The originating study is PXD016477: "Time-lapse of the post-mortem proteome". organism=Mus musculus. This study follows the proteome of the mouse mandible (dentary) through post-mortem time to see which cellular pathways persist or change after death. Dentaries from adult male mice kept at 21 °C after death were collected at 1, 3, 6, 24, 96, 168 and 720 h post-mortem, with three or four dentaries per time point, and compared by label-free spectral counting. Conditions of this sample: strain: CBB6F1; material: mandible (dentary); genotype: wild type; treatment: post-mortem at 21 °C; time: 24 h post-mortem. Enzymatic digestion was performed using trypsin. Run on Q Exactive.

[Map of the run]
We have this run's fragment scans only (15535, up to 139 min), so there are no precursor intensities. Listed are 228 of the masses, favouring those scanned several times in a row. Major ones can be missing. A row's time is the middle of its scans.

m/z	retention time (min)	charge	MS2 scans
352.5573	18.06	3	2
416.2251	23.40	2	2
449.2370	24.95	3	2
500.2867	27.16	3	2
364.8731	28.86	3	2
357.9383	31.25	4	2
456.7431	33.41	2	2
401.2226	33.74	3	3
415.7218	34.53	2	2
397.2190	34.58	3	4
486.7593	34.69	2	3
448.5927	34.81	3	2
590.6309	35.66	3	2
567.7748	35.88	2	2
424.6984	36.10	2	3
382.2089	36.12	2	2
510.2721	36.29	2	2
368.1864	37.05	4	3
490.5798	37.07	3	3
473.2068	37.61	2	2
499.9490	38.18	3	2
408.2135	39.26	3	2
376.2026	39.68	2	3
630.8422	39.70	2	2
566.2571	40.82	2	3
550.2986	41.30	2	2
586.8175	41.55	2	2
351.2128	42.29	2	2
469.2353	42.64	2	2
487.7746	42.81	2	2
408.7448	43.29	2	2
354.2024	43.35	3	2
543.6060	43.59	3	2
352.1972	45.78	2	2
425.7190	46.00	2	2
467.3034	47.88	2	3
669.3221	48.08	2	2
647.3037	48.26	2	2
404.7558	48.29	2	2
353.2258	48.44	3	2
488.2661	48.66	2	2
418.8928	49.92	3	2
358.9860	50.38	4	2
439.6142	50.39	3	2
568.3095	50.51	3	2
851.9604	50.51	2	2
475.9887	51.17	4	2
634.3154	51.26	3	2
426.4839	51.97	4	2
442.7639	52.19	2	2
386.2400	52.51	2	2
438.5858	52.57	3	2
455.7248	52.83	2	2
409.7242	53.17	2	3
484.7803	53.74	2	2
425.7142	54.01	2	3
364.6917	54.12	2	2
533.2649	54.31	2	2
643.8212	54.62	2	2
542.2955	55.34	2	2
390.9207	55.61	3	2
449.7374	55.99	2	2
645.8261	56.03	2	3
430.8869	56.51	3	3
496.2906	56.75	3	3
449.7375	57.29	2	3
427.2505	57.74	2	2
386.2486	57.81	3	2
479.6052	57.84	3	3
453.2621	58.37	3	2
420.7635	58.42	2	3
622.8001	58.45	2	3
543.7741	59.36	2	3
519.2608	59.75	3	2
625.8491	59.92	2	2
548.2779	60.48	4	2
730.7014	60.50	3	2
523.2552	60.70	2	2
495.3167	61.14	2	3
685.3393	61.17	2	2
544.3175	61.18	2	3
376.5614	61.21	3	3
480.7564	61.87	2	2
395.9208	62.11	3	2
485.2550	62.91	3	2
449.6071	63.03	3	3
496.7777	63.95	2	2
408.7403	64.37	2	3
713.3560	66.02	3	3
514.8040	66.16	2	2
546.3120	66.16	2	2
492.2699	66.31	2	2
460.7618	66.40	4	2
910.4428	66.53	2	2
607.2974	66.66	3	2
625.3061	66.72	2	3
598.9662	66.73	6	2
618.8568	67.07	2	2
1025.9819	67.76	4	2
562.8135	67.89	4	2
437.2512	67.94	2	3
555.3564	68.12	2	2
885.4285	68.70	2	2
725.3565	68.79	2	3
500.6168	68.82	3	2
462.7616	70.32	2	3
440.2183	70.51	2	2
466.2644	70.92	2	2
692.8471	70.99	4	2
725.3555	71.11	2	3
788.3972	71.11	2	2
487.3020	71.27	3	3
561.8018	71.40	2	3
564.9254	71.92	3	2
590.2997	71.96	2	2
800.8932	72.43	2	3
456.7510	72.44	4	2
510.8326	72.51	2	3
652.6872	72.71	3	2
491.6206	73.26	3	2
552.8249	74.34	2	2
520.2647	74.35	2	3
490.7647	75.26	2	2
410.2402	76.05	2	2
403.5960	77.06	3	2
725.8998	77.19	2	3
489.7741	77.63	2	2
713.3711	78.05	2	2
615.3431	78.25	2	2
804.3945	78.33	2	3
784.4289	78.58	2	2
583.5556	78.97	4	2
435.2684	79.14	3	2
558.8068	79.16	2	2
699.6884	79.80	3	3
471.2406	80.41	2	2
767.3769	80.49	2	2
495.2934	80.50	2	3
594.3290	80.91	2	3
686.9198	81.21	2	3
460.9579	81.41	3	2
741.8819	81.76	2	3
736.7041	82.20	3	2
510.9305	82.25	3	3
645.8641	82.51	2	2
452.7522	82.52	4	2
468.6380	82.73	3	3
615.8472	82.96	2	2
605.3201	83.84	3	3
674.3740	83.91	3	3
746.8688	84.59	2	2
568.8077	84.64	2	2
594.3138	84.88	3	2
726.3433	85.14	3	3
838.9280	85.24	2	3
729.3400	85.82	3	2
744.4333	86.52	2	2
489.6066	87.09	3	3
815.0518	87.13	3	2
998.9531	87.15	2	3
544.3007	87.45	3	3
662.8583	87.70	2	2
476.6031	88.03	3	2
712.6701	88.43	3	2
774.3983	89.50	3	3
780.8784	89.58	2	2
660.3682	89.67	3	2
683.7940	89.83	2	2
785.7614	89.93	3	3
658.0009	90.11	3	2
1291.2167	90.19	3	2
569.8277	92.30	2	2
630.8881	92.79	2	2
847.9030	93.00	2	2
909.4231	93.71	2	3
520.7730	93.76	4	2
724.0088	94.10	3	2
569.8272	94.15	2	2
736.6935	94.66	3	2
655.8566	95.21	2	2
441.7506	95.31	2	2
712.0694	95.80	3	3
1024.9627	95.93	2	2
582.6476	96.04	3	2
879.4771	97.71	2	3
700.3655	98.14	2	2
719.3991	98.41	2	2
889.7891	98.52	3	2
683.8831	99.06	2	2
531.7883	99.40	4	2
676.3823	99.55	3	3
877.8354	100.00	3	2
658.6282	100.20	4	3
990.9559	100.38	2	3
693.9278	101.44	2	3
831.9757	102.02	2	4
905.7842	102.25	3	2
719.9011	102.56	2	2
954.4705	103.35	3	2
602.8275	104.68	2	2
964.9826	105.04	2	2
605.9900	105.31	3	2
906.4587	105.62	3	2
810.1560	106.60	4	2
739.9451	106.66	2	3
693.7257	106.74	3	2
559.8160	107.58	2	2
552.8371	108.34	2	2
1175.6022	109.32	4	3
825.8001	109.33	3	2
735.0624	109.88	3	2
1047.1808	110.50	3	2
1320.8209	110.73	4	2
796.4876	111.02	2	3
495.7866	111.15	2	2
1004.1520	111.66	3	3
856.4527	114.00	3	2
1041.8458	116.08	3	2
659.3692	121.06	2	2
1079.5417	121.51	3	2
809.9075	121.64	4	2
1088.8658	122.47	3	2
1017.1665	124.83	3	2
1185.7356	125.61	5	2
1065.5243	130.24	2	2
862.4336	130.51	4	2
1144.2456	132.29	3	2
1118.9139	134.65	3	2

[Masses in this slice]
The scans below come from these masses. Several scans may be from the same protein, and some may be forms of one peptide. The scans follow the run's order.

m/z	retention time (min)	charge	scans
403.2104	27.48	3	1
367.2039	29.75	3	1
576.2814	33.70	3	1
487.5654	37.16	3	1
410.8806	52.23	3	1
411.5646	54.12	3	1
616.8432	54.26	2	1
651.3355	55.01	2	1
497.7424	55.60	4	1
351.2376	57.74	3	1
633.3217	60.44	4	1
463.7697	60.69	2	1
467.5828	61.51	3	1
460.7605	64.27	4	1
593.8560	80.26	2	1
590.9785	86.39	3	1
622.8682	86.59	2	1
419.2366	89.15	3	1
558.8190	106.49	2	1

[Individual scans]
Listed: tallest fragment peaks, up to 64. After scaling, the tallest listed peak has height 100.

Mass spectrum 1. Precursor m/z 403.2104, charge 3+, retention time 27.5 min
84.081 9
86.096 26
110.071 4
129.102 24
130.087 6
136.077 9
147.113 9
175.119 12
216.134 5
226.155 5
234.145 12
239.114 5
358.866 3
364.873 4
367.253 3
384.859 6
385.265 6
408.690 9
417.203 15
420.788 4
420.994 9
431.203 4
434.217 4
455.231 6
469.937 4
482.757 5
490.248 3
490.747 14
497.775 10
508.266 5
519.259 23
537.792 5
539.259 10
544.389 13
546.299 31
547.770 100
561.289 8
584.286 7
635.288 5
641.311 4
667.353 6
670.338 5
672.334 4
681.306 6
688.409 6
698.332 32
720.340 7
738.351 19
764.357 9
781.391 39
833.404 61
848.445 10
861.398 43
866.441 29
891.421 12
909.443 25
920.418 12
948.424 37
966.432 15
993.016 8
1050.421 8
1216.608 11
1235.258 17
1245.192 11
Ion assignments: [(147.113, "y_1"), (234.145, "y_2"), (667.353, "y_5"), (781.391, "y_6"), (909.443, "y_7"), (455.231, "y_7^2"), (490.747, "y_8^2"), (519.259, "y_9^2"), (547.770, "y_10^2"), (129.102, "y_1-H2O"), (130.087, "y_1-NH3"), (216.134, "y_2-H2O"), (764.357, "y_6-NH3"), (539.259, "y_10-NH3^2"), (434.217, "int. RNY"), (84.081, "Imm-K-NH3"), (86.096, "Imm-L/I"), (136.077, "Imm-Y")]
ID: IGGAQNRNYSK
Estimated probability: 99%
Protein: Macrophage migration inhibitory factor (Mif, P34884)

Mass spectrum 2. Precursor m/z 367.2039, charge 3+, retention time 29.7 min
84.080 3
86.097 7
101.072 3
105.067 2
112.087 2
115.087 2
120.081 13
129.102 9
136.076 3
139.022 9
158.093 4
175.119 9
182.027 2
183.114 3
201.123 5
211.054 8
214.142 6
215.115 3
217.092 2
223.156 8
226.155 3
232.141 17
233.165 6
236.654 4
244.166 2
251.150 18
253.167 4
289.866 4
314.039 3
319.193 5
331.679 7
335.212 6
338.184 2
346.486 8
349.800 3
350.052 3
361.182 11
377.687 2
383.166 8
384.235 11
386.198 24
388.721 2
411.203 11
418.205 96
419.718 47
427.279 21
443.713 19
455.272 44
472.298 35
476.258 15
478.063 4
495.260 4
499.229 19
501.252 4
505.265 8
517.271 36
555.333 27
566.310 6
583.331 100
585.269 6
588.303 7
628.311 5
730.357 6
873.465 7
Ion assignments: [(175.119, "y_1"), (232.141, "y_2"), (361.182, "y_3"), (418.205, "y_4"), (517.271, "y_5"), (384.235, "b_4"), (455.272, "b_5"), (583.331, "b_6"), (158.093, "y_1-NH3"), (215.115, "y_2-NH3"), (628.311, "y_6-NH3"), (253.167, "b_2-NH3"), (566.310, "b_6-NH3"), (427.279, "a_5"), (555.333, "a_6"), (86.097, "Imm-L/I"), (101.072, "Imm-Q"), (112.087, "Imm-R-NH3")]
ID: LRGGAQVGEGR
Estimated probability: 99%
Protein: Lysyl oxidase homolog 2 (Loxl2, P58022)

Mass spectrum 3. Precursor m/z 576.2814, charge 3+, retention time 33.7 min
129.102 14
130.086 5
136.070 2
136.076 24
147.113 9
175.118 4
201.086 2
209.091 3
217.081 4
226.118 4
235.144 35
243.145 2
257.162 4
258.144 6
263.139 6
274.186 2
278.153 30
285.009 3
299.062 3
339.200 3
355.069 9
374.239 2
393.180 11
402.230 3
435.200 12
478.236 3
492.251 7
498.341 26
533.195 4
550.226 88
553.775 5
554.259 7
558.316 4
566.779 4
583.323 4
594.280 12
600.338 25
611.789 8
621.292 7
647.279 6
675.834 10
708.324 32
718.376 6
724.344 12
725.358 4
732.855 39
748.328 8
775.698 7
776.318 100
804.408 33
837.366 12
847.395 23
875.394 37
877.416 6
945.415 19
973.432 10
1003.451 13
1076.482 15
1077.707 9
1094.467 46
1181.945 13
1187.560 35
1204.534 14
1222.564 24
Ion assignments: [(147.113, "y_1"), (278.153, "y_2"), (393.180, "y_3"), (492.251, "y_4"), (621.292, "y_5"), (708.324, "y_6"), (837.366, "y_7"), (1094.467, "y_9"), (1222.564, "y_10"), (611.789, "y_10^2"), (675.834, "y_11^2"), (732.855, "y_12^2"), (263.139, "b_2"), (553.775, "b_9^2"), (129.102, "y_1-H2O"), (130.086, "y_1-NH3"), (724.344, "y_12-NH3^2"), (235.144, "a_2"), (136.076, "Imm-Y")]
ID: YVNKKEQESEVDMK
Estimated probability: 99%
Protein: NADH dehydrogenase [ubiquinone] iron-sulfur protein 8, mitochondrial (Ndufs8, Q8K3J1)

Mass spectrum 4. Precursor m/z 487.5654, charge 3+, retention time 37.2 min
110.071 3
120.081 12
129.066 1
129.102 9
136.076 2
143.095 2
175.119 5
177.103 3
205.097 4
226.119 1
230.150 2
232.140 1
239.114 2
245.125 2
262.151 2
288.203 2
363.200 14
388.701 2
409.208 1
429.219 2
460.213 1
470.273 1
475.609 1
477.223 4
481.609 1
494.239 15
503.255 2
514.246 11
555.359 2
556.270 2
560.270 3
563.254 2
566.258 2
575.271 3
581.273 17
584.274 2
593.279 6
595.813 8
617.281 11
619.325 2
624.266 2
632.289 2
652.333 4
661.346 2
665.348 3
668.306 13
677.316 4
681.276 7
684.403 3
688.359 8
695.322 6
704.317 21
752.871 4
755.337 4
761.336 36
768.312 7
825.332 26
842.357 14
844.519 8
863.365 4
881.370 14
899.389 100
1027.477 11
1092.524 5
Ion assignments: [(175.119, "y_1"), (262.151, "y_2"), (363.200, "y_3"), (494.239, "y_4"), (581.273, "y_5"), (668.306, "y_6"), (755.337, "y_7"), (842.357, "y_8"), (899.389, "y_9"), (1027.477, "y_10"), (514.246, "y_10^2"), (593.279, "y_12^2"), (695.322, "y_14^2"), (129.066, "b_2"), (619.325, "b_7"), (245.125, "y_2-NH3"), (239.114, "y_4-NH3^2"), (563.254, "y_5-H2O"), (825.332, "y_8-NH3"), (881.370, "y_9-H2O"), (584.274, "y_12-H2O^2"), (177.103, "int. GF-CO"), (205.097, "int. GF"), (230.150, "int. TK"), (120.081, "Imm-F")]
ID: AGFGTKGSSSSMTSR
Estimated probability: 99%
Protein: Desmin (Des, P31001)

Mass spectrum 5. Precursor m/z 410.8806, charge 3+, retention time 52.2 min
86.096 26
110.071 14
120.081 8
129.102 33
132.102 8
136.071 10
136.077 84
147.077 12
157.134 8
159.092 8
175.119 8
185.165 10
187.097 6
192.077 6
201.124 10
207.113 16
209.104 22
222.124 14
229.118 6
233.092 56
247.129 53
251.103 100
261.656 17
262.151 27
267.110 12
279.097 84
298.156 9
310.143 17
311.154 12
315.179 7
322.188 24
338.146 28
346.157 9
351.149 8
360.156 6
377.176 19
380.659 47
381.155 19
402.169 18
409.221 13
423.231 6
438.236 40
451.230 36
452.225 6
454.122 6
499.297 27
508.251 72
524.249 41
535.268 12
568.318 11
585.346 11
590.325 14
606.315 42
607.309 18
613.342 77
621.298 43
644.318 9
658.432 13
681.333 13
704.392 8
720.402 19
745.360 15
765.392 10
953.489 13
Ion assignments: [(147.077, "y_1"), (310.143, "y_2"), (438.236, "y_3"), (681.333, "y_5"), (322.188, "b_3"), (451.230, "b_4"), (607.309, "b_6"), (157.134, "a_2"), (338.146, "int. AHE"), (535.268, "int. GWKY"), (86.096, "Imm-L/I"), (110.071, "Imm-H"), (136.077, "Imm-Y"), (159.092, "Imm-W")]
ID: LAHEVGWKYQ
Estimated probability: 90%
Protein: Large ribosomal subunit protein uL13 (Rpl13a, P19253)

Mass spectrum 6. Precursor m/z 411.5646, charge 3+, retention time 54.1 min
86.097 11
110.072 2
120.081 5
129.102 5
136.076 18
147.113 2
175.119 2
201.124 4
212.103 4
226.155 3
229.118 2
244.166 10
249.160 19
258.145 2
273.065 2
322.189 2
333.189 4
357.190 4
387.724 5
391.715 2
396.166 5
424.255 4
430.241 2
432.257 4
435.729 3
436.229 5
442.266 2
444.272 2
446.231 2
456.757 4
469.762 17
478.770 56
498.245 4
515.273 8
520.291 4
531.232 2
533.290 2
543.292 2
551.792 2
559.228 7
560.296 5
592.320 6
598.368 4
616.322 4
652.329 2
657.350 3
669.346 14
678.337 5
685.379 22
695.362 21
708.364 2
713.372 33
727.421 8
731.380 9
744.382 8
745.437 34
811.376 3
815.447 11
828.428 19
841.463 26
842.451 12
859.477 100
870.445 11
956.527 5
Ion assignments: [(147.113, "y_1"), (244.166, "y_2"), (442.266, "y_4"), (598.368, "y_5"), (745.437, "y_6"), (859.477, "y_7"), (430.241, "y_7^2"), (956.527, "y_8"), (478.770, "y_8^2"), (560.296, "y_9^2"), (129.102, "y_1-H2O"), (226.155, "y_2-H2O"), (424.255, "y_4-H2O"), (727.421, "y_6-H2O"), (841.463, "y_7-H2O"), (842.451, "y_7-NH3"), (469.762, "y_8-H2O^2"), (551.792, "y_9-NH3^2"), (436.229, "b_7-NH3^2"), (249.160, "a_2"), (212.103, "int. PN"), (515.273, "int. PNFR"), (713.372, "int. PNFRPT"), (86.097, "Imm-L/I"), (120.081, "Imm-F"), (136.076, "Imm-Y")]
ID: IYPNFRPTPK
Estimated probability: 99%
Protein: NADH dehydrogenase [ubiquinone] 1 beta subcomplex subunit 4 (Ndufb4, Q9CQC7)

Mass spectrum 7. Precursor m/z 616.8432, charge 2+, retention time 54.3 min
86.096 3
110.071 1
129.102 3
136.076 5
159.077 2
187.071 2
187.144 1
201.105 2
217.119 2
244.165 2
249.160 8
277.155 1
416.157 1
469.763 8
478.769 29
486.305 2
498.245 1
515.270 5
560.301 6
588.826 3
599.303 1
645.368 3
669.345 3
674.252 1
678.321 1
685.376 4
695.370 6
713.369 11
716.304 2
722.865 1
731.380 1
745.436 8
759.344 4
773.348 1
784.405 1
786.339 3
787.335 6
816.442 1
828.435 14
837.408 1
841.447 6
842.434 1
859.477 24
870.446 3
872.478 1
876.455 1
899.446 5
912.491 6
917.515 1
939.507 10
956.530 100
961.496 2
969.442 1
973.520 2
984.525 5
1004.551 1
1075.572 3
Same neutral mass as scan 6, at another charge and at about the same time. The peaks in common include scan 6's y_2, y_6, y_7, y_8, y_8^2 and y_9^2.
Ion assignments: [(244.165, "y_2"), (745.436, "y_6"), (859.477, "y_7"), (956.530, "y_8"), (478.769, "y_8^2"), (560.301, "y_9^2"), (277.155, "b_2"), (129.102, "y_1-H2O"), (939.507, "y_8-NH3"), (469.763, "y_8-H2O^2"), (249.160, "a_2"), (515.270, "int. PNFR"), (713.369, "int. PNFRPT"), (86.096, "Imm-L/I"), (136.076, "Imm-Y")]
ID: IYPNFRPTPK
Estimated probability: 99%
Protein: NADH dehydrogenase [ubiquinone] 1 beta subcomplex subunit 4 (Ndufb4, Q9CQC7)

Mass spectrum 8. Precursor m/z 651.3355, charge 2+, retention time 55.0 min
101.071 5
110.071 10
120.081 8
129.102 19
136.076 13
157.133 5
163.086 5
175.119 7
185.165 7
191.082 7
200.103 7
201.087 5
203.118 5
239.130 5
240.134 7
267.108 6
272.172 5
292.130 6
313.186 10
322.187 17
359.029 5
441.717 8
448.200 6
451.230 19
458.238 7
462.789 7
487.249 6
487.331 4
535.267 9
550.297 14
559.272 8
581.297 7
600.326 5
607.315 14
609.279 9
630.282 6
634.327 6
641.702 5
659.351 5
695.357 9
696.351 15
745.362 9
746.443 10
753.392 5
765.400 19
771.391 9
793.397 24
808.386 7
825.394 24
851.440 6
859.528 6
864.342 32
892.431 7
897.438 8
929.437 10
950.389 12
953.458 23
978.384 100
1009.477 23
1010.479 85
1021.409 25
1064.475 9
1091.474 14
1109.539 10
Against scan 5, the neutral mass is about 71.04 Da heavier. Shared peaks include scan 5's b_3, b_4 and b_6.
Ion assignments: [(695.357, "y_5"), (851.440, "y_7"), (559.272, "y_9^2"), (322.187, "b_3"), (451.230, "b_4"), (550.297, "b_5"), (607.315, "b_6"), (793.397, "b_7"), (200.103, "y_2-H2O"), (201.087, "y_2-NH3"), (157.133, "a_2"), (765.400, "a_7"), (101.071, "Imm-Q"), (110.071, "Imm-H"), (136.076, "Imm-Y")]
ID: LAHEVGWKYQA
Estimated probability: 99%
Protein: Large ribosomal subunit protein uL13 (Rpl13a, P19253)

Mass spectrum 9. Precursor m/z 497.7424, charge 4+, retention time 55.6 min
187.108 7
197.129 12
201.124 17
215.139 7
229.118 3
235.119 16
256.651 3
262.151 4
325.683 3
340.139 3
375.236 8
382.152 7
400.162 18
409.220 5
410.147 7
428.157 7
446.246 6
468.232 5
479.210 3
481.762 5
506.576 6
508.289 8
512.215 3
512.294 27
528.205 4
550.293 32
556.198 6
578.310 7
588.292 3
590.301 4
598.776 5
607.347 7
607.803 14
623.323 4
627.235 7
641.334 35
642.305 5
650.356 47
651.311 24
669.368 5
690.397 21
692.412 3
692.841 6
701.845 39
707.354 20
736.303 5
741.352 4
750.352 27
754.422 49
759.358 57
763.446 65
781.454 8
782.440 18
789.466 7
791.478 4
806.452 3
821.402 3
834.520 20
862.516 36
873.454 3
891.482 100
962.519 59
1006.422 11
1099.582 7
Ion assignments: [(262.151, "y_2"), (375.236, "y_3"), (512.294, "y_4"), (256.651, "y_4^2"), (641.334, "y_5"), (754.422, "y_6"), (891.482, "y_7"), (446.246, "y_7^2"), (962.519, "y_8"), (481.762, "y_8^2"), (1099.582, "y_9"), (550.293, "y_9^2"), (607.803, "y_10^2"), (701.845, "y_12^2"), (468.232, "y_12^3"), (759.358, "y_13^2"), (506.576, "y_13^3"), (623.323, "y_5-H2O"), (692.841, "y_12-H2O^2"), (750.352, "y_13-H2O^2"), (215.139, "a_2"), (201.124, "int. IS"), (229.118, "int. ID")]
ID: EIDLDTSDHAHLEHISR
Estimated probability: 99%
Protein: ATP-dependent 6-phosphofructokinase, muscle type (Pfkm, P47857)

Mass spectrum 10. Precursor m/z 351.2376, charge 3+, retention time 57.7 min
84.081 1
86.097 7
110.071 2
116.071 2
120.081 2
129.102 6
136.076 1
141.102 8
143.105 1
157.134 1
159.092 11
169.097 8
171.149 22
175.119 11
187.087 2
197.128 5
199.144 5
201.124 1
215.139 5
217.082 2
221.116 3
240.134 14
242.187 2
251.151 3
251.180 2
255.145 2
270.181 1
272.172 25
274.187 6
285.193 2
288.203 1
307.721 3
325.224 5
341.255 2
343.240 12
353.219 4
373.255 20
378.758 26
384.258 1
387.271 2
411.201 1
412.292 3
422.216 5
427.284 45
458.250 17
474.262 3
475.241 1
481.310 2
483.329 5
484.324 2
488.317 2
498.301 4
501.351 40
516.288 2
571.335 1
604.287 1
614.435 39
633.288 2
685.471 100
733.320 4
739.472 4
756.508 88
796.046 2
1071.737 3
Ion assignments: [(175.119, "y_1"), (274.187, "y_2"), (373.255, "y_3"), (501.351, "y_4"), (251.180, "y_4^2"), (614.435, "y_5"), (307.721, "y_5^2"), (685.471, "y_6"), (343.240, "y_6^2"), (756.508, "y_7"), (378.758, "y_7^2"), (427.284, "y_8^2"), (285.193, "y_8^3"), (199.144, "b_2"), (484.324, "y_4-NH3"), (171.149, "a_2"), (141.102, "int. PA-CO"), (169.097, "int. PA"), (197.128, "int. VP"), (240.134, "int. PAA"), (242.187, "int. LK"), (341.255, "int. LKV"), (353.219, "int. PAAL"), (384.258, "int. AALK"), (412.292, "int. ALKV"), (481.310, "int. PAALK"), (84.081, "Imm-K-NH3"), (86.097, "Imm-L/I")]
ID: VVPAALKVVR
Estimated probability: 99%
Protein: Large ribosomal subunit protein uL13 (Rpl13a, P19253)

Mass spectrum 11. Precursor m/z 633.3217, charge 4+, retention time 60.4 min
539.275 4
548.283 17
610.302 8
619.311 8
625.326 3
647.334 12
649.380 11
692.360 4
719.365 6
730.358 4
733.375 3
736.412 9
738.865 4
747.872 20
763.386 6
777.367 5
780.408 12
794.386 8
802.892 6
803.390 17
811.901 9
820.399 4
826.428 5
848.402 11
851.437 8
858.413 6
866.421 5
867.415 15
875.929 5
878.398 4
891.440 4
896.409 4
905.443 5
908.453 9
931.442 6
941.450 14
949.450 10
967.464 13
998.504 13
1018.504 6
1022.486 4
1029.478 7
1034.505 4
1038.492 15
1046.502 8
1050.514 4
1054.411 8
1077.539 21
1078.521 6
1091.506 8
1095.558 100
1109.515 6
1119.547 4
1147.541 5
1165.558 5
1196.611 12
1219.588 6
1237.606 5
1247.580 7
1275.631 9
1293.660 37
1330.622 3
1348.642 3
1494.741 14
Ion assignments: [(736.412, "y_6"), (851.437, "y_7"), (998.504, "y_8"), (1095.558, "y_9"), (548.283, "y_9^2"), (1196.611, "y_10"), (1293.660, "y_11"), (647.334, "y_11^2"), (719.365, "y_13^2"), (1494.741, "y_14"), (747.872, "y_14^2"), (811.901, "y_15^2"), (875.929, "y_16^2"), (941.450, "y_17^2"), (1038.492, "y_19^2"), (730.358, "y_20^3"), (763.386, "y_21^3"), (649.380, "b_6"), (1237.606, "b_12"), (619.311, "b_12^2"), (539.275, "y_9-H2O^2"), (738.865, "y_14-H2O^2"), (802.892, "y_15-H2O^2"), (803.390, "y_15-NH3^2"), (867.415, "y_16-NH3^2"), (1029.478, "y_19-H2O^2"), (610.302, "b_12-H2O^2"), (967.464, "b_18-NH3^2"), (777.367, "int. PFDRNF")]
ID: KNVLGHMQQGGSPTPFDRNFATK
Estimated probability: 99%
Protein: ATP-dependent 6-phosphofructokinase, muscle type (Pfkm, P47857)

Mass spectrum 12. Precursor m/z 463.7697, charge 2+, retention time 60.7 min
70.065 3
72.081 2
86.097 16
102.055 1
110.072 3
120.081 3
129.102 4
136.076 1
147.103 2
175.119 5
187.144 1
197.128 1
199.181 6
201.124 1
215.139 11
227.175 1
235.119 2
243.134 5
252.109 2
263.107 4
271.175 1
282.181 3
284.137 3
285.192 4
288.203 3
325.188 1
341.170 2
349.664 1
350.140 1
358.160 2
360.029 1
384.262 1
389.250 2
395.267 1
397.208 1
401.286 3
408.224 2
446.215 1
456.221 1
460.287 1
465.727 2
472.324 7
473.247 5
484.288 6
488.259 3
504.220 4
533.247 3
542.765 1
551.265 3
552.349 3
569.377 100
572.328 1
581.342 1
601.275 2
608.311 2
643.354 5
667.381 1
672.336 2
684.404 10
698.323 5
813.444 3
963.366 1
Ion assignments: [(175.119, "y_1"), (288.203, "y_2"), (401.286, "y_3"), (472.324, "y_4"), (569.377, "y_5"), (285.192, "y_5^2"), (684.404, "y_6"), (813.444, "y_7"), (243.134, "b_2"), (358.160, "b_3"), (271.175, "y_2-NH3"), (384.262, "y_3-NH3"), (552.349, "y_5-NH3"), (667.381, "y_6-NH3"), (215.139, "a_2"), (199.181, "int. LI-CO"), (227.175, "int. LI"), (282.181, "int. PAL"), (395.267, "int. PALI"), (397.208, "int. DPAL"), (70.065, "Imm-P"), (86.097, "Imm-L/I"), (102.055, "Imm-E")]
ID: IEDPALIR
Estimated probability: 99%
Protein: NADH dehydrogenase [ubiquinone] 1 beta subcomplex subunit 4 (Ndufb4, Q9CQC7)

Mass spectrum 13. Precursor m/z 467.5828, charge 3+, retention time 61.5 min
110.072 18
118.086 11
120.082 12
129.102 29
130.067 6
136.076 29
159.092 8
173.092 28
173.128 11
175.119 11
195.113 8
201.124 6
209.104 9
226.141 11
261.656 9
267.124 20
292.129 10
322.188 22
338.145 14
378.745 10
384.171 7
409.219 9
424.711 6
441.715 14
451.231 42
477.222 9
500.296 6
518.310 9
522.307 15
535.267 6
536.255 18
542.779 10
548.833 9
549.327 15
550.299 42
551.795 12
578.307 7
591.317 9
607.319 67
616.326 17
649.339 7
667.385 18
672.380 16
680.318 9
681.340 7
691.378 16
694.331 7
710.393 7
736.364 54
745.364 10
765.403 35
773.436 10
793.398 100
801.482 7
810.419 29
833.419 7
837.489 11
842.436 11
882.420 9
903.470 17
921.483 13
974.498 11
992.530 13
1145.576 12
Compared with scan 8, this peptide measures about 99.07 Da heavier. Shared peaks include that scan's b_3, b_4, b_5, b_6 and b_7.
Ion assignments: [(118.086, "y_1"), (322.188, "b_3"), (451.231, "b_4"), (550.299, "b_5"), (607.319, "b_6"), (793.398, "b_7"), (542.779, "b_9^2"), (591.317, "y_5-NH3"), (522.307, "a_5"), (765.403, "a_7"), (338.145, "int. AHE"), (535.267, "int. GWKY"), (110.072, "Imm-H"), (136.076, "Imm-Y"), (159.092, "Imm-W")]
ID: LAHEVGWKYQAV
Estimated probability: 99%
Protein: Large ribosomal subunit protein uL13 (Rpl13a, P19253)

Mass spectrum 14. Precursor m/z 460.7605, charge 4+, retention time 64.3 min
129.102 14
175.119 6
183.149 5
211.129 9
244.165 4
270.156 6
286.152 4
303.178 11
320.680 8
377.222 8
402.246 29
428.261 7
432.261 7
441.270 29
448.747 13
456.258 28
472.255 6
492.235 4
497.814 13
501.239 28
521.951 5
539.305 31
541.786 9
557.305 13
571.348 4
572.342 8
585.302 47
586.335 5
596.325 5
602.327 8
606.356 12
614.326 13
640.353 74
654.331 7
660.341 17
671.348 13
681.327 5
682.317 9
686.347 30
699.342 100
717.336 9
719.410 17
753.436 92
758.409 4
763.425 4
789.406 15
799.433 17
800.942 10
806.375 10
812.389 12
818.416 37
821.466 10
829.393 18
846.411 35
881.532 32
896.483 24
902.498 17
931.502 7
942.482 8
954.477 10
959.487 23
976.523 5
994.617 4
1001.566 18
Ion assignments: [(175.119, "y_1"), (303.178, "y_2"), (402.246, "y_3"), (539.305, "y_4"), (270.156, "y_4^2"), (640.353, "y_5"), (320.680, "y_5^2"), (753.436, "y_6"), (377.222, "y_6^2"), (881.532, "y_7"), (441.270, "y_7^2"), (994.617, "y_8"), (497.814, "y_8^2"), (571.348, "y_9^2"), (456.258, "b_4"), (585.302, "b_5"), (699.342, "b_6"), (846.411, "b_7"), (959.487, "b_8"), (286.152, "y_2-NH3"), (432.261, "y_7-H2O^2"), (681.327, "b_6-H2O"), (682.317, "b_6-NH3"), (428.261, "a_4"), (557.305, "a_5"), (671.348, "a_6"), (818.416, "a_7"), (931.502, "a_8")]
ID: ARVEENFLKLTHVQR
Estimated probability: 99%
Protein: PAT complex subunit CCDC47 (Ccdc47, Q9D024)

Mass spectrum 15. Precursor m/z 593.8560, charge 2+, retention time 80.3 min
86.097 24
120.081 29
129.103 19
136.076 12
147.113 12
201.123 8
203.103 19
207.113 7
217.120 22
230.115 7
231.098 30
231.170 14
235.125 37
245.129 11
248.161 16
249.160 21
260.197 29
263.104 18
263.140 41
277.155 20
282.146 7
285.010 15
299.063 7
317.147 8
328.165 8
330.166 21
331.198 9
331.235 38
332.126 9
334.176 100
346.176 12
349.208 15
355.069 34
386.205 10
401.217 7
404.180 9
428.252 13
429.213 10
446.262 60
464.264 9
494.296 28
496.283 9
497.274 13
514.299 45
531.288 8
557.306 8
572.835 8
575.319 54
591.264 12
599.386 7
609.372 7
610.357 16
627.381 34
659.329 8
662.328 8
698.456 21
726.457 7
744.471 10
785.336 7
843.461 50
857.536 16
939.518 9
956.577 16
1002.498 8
Ion assignments: [(231.170, "y_2"), (744.471, "y_7"), (857.536, "y_8"), (231.098, "b_2"), (330.166, "b_3"), (843.461, "b_8"), (726.457, "y_7-H2O"), (939.518, "b_9-NH3"), (203.103, "a_2"), (86.097, "Imm-L/I")]
ID: TEVLKTNGLLV
Estimated probability: 99%
Protein: Large ribosomal subunit protein uL13 (Rpl13a, P19253)

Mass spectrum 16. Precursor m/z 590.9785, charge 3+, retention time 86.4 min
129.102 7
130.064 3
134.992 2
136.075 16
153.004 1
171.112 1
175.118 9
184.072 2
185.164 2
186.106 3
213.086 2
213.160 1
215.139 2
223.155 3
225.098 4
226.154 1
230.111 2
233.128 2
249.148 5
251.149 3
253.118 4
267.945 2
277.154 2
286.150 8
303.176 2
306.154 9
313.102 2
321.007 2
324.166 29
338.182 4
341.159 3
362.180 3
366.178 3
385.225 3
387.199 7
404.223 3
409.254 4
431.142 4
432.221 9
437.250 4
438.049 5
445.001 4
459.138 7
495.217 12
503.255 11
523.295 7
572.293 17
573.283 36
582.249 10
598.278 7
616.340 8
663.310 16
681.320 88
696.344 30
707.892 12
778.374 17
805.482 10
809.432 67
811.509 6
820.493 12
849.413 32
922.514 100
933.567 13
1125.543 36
Ion assignments: [(253.118, "y_2"), (696.344, "y_5"), (809.432, "y_6"), (922.514, "y_7"), (324.166, "b_3"), (437.250, "b_4"), (681.320, "b_6"), (341.159, "b_6^2"), (778.374, "b_7"), (849.413, "b_8"), (616.340, "b_11^2"), (306.154, "b_3-H2O"), (663.310, "b_6-H2O"), (409.254, "a_4"), (213.086, "int. DP"), (223.155, "int. HI-CO"), (225.098, "int. SH"), (251.149, "int. HI"), (338.182, "int. SHI"), (495.217, "int. HIED"), (136.075, "Imm-Y")]
ID: VSHIEDPALIRWTYA
Estimated probability: 99%
Protein: NADH dehydrogenase [ubiquinone] 1 beta subcomplex subunit 4 (Ndufb4, Q9CQC7)

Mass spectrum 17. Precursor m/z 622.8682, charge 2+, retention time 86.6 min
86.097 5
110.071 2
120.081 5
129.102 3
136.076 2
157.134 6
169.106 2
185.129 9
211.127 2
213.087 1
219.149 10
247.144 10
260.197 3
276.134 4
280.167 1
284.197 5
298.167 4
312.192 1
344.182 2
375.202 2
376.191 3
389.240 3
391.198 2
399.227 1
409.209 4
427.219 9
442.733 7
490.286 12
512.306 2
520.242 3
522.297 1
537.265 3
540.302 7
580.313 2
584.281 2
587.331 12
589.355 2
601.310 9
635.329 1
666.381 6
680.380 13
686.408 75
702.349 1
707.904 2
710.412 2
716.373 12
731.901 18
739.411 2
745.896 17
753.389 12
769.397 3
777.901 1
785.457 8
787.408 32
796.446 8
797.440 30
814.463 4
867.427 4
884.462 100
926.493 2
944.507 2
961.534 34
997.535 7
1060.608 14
Ion assignments: [(260.197, "y_2"), (389.240, "y_3"), (490.286, "y_4"), (589.355, "y_5"), (686.408, "y_6"), (814.463, "y_7"), (961.534, "y_8"), (1060.608, "y_9"), (185.129, "b_2"), (284.197, "b_3"), (129.102, "y_1-H2O"), (797.440, "y_7-NH3"), (399.227, "y_7-NH3^2"), (944.507, "y_8-NH3"), (522.297, "y_9-NH3^2"), (157.134, "a_2"), (344.182, "int. TEL"), (375.202, "int. VFQ"), (427.219, "int. PVTE"), (540.302, "int. PVTEL"), (86.097, "Imm-L/I"), (120.081, "Imm-F")]
ID: ALVFQPVTELK
Estimated probability: 99%
Protein: ATP-dependent 6-phosphofructokinase, muscle type (Pfkm, P47857)

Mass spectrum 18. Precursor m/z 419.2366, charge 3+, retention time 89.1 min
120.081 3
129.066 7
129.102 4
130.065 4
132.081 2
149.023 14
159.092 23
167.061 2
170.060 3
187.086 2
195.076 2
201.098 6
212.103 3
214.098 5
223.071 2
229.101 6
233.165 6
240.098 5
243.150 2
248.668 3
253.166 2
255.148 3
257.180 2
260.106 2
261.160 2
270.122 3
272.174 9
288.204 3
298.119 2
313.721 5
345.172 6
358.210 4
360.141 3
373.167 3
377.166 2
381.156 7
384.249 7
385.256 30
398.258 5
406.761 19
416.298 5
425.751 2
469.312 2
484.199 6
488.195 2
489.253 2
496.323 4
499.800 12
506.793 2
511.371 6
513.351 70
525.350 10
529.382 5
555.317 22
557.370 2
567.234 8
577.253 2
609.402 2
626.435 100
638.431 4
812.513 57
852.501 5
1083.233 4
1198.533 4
Ion assignments: [(272.174, "y_2"), (385.256, "y_3"), (513.351, "y_4"), (257.180, "y_4^2"), (626.435, "y_5"), (313.721, "y_5^2"), (812.513, "y_6"), (406.761, "y_6^2"), (499.800, "y_7^2"), (255.148, "y_2-NH3"), (496.323, "y_4-NH3"), (248.668, "y_4-NH3^2"), (555.317, "y_8-NH3^2"), (240.098, "b_2-H2O"), (345.172, "int. WW-CO"), (373.167, "int. WW"), (511.371, "int. LKLR"), (159.092, "Imm-W")]
ID: EQWWLKLRP
Estimated probability: 99%
Protein: ATP-dependent 6-phosphofructokinase, muscle type (Pfkm, P47857) (or a close relative)

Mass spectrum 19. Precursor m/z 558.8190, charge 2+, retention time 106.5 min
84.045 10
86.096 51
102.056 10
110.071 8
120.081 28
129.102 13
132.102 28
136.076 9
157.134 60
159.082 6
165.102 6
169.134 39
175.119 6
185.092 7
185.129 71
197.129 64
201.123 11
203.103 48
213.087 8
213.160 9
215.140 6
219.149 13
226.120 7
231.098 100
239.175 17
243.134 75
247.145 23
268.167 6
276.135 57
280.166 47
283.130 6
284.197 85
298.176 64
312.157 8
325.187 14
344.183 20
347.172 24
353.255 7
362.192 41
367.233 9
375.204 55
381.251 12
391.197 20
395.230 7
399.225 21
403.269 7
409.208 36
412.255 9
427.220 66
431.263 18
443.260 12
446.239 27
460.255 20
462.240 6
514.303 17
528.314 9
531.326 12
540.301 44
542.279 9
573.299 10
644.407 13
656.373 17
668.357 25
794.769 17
Against scan 17, the neutral mass is about 128.10 Da lighter. Recurring here: scan 17's b_2 and b_3. Moved by the same mass: scan 17's y_2 to 132.102 (y_1 here), y_4 to 362.192 (y_3 here).
Ion assignments: [(132.102, "y_1"), (362.192, "y_3"), (185.129, "b_2"), (284.197, "b_3"), (431.263, "b_4"), (656.373, "b_6"), (243.134, "y_2-H2O"), (344.183, "y_3-H2O"), (540.301, "y_5-H2O"), (668.357, "y_6-H2O"), (157.134, "a_2"), (403.269, "a_4"), (280.166, "int. PVT-H2O"), (298.176, "int. PVT"), (325.187, "int. QPV"), (375.204, "int. VFQ"), (427.220, "int. PVTE"), (84.045, "Imm-E-H2O"), (86.096, "Imm-L/I"), (102.056, "Imm-E"), (120.081, "Imm-F")]
ID: ALVFQPVTEL
Estimated probability: 99%
Protein: ATP-dependent 6-phosphofructokinase, muscle type (Pfkm, P47857)

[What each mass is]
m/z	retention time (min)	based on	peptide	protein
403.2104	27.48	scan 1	IGGAQNRNYSK	Mif
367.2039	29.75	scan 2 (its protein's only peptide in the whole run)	LRGGAQVGEGR	Loxl2 (rests on one peptide)
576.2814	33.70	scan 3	YVNKKEQESEVDMK	Ndufs8
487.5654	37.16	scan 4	AGFGTKGSSSSMTSR	Des
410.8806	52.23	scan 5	LAHEVGWKYQ	Rpl13a
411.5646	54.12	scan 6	IYPNFRPTPK	Ndufb4
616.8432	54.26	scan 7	IYPNFRPTPK	Ndufb4
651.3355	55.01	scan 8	LAHEVGWKYQA	Rpl13a
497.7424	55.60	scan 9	EIDLDTSDHAHLEHISR	Pfkm
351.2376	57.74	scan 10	VVPAALKVVR	Rpl13a
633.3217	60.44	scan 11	KNVLGHMQQGGSPTPFDRNFATK	Pfkm
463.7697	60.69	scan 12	IEDPALIR	Ndufb4
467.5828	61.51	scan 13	LAHEVGWKYQAV	Rpl13a
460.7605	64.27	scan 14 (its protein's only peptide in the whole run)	ARVEENFLKLTHVQR	Ccdc47 (rests on one peptide)
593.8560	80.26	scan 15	TEVLKTNGLLV	Rpl13a
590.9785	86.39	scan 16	VSHIEDPALIRWTYA	Ndufb4
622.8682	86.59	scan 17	ALVFQPVTELK	Pfkm
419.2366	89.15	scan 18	EQWWLKLRP	Pfkm (or a close relative)
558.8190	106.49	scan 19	ALVFQPVTEL	Pfkm

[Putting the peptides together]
- Scans 5, 8, 10, 13 and 15: 5 peptides of Large ribosomal subunit protein uL13 (Rpl13a, P19253). These scans cover residues 119-128, 141-152 and 193-203 of its 203 residues.
- Scans 6, 7, 12 and 16: 3 peptides of NADH dehydrogenase [ubiquinone] 1 beta subcomplex subunit 4 (Ndufb4, Q9CQC7). These scans cover residues 57-71 and 76-85 of its 129 residues.
- Scans 9, 11, 17, 18 and 19: 5 peptides of ATP-dependent 6-phosphofructokinase, muscle type (Pfkm, P47857). These scans cover residues 656-678, 717-727, 739-747 and 756-772 of its 780 residues. 1 of the peptides could also come from a close relative.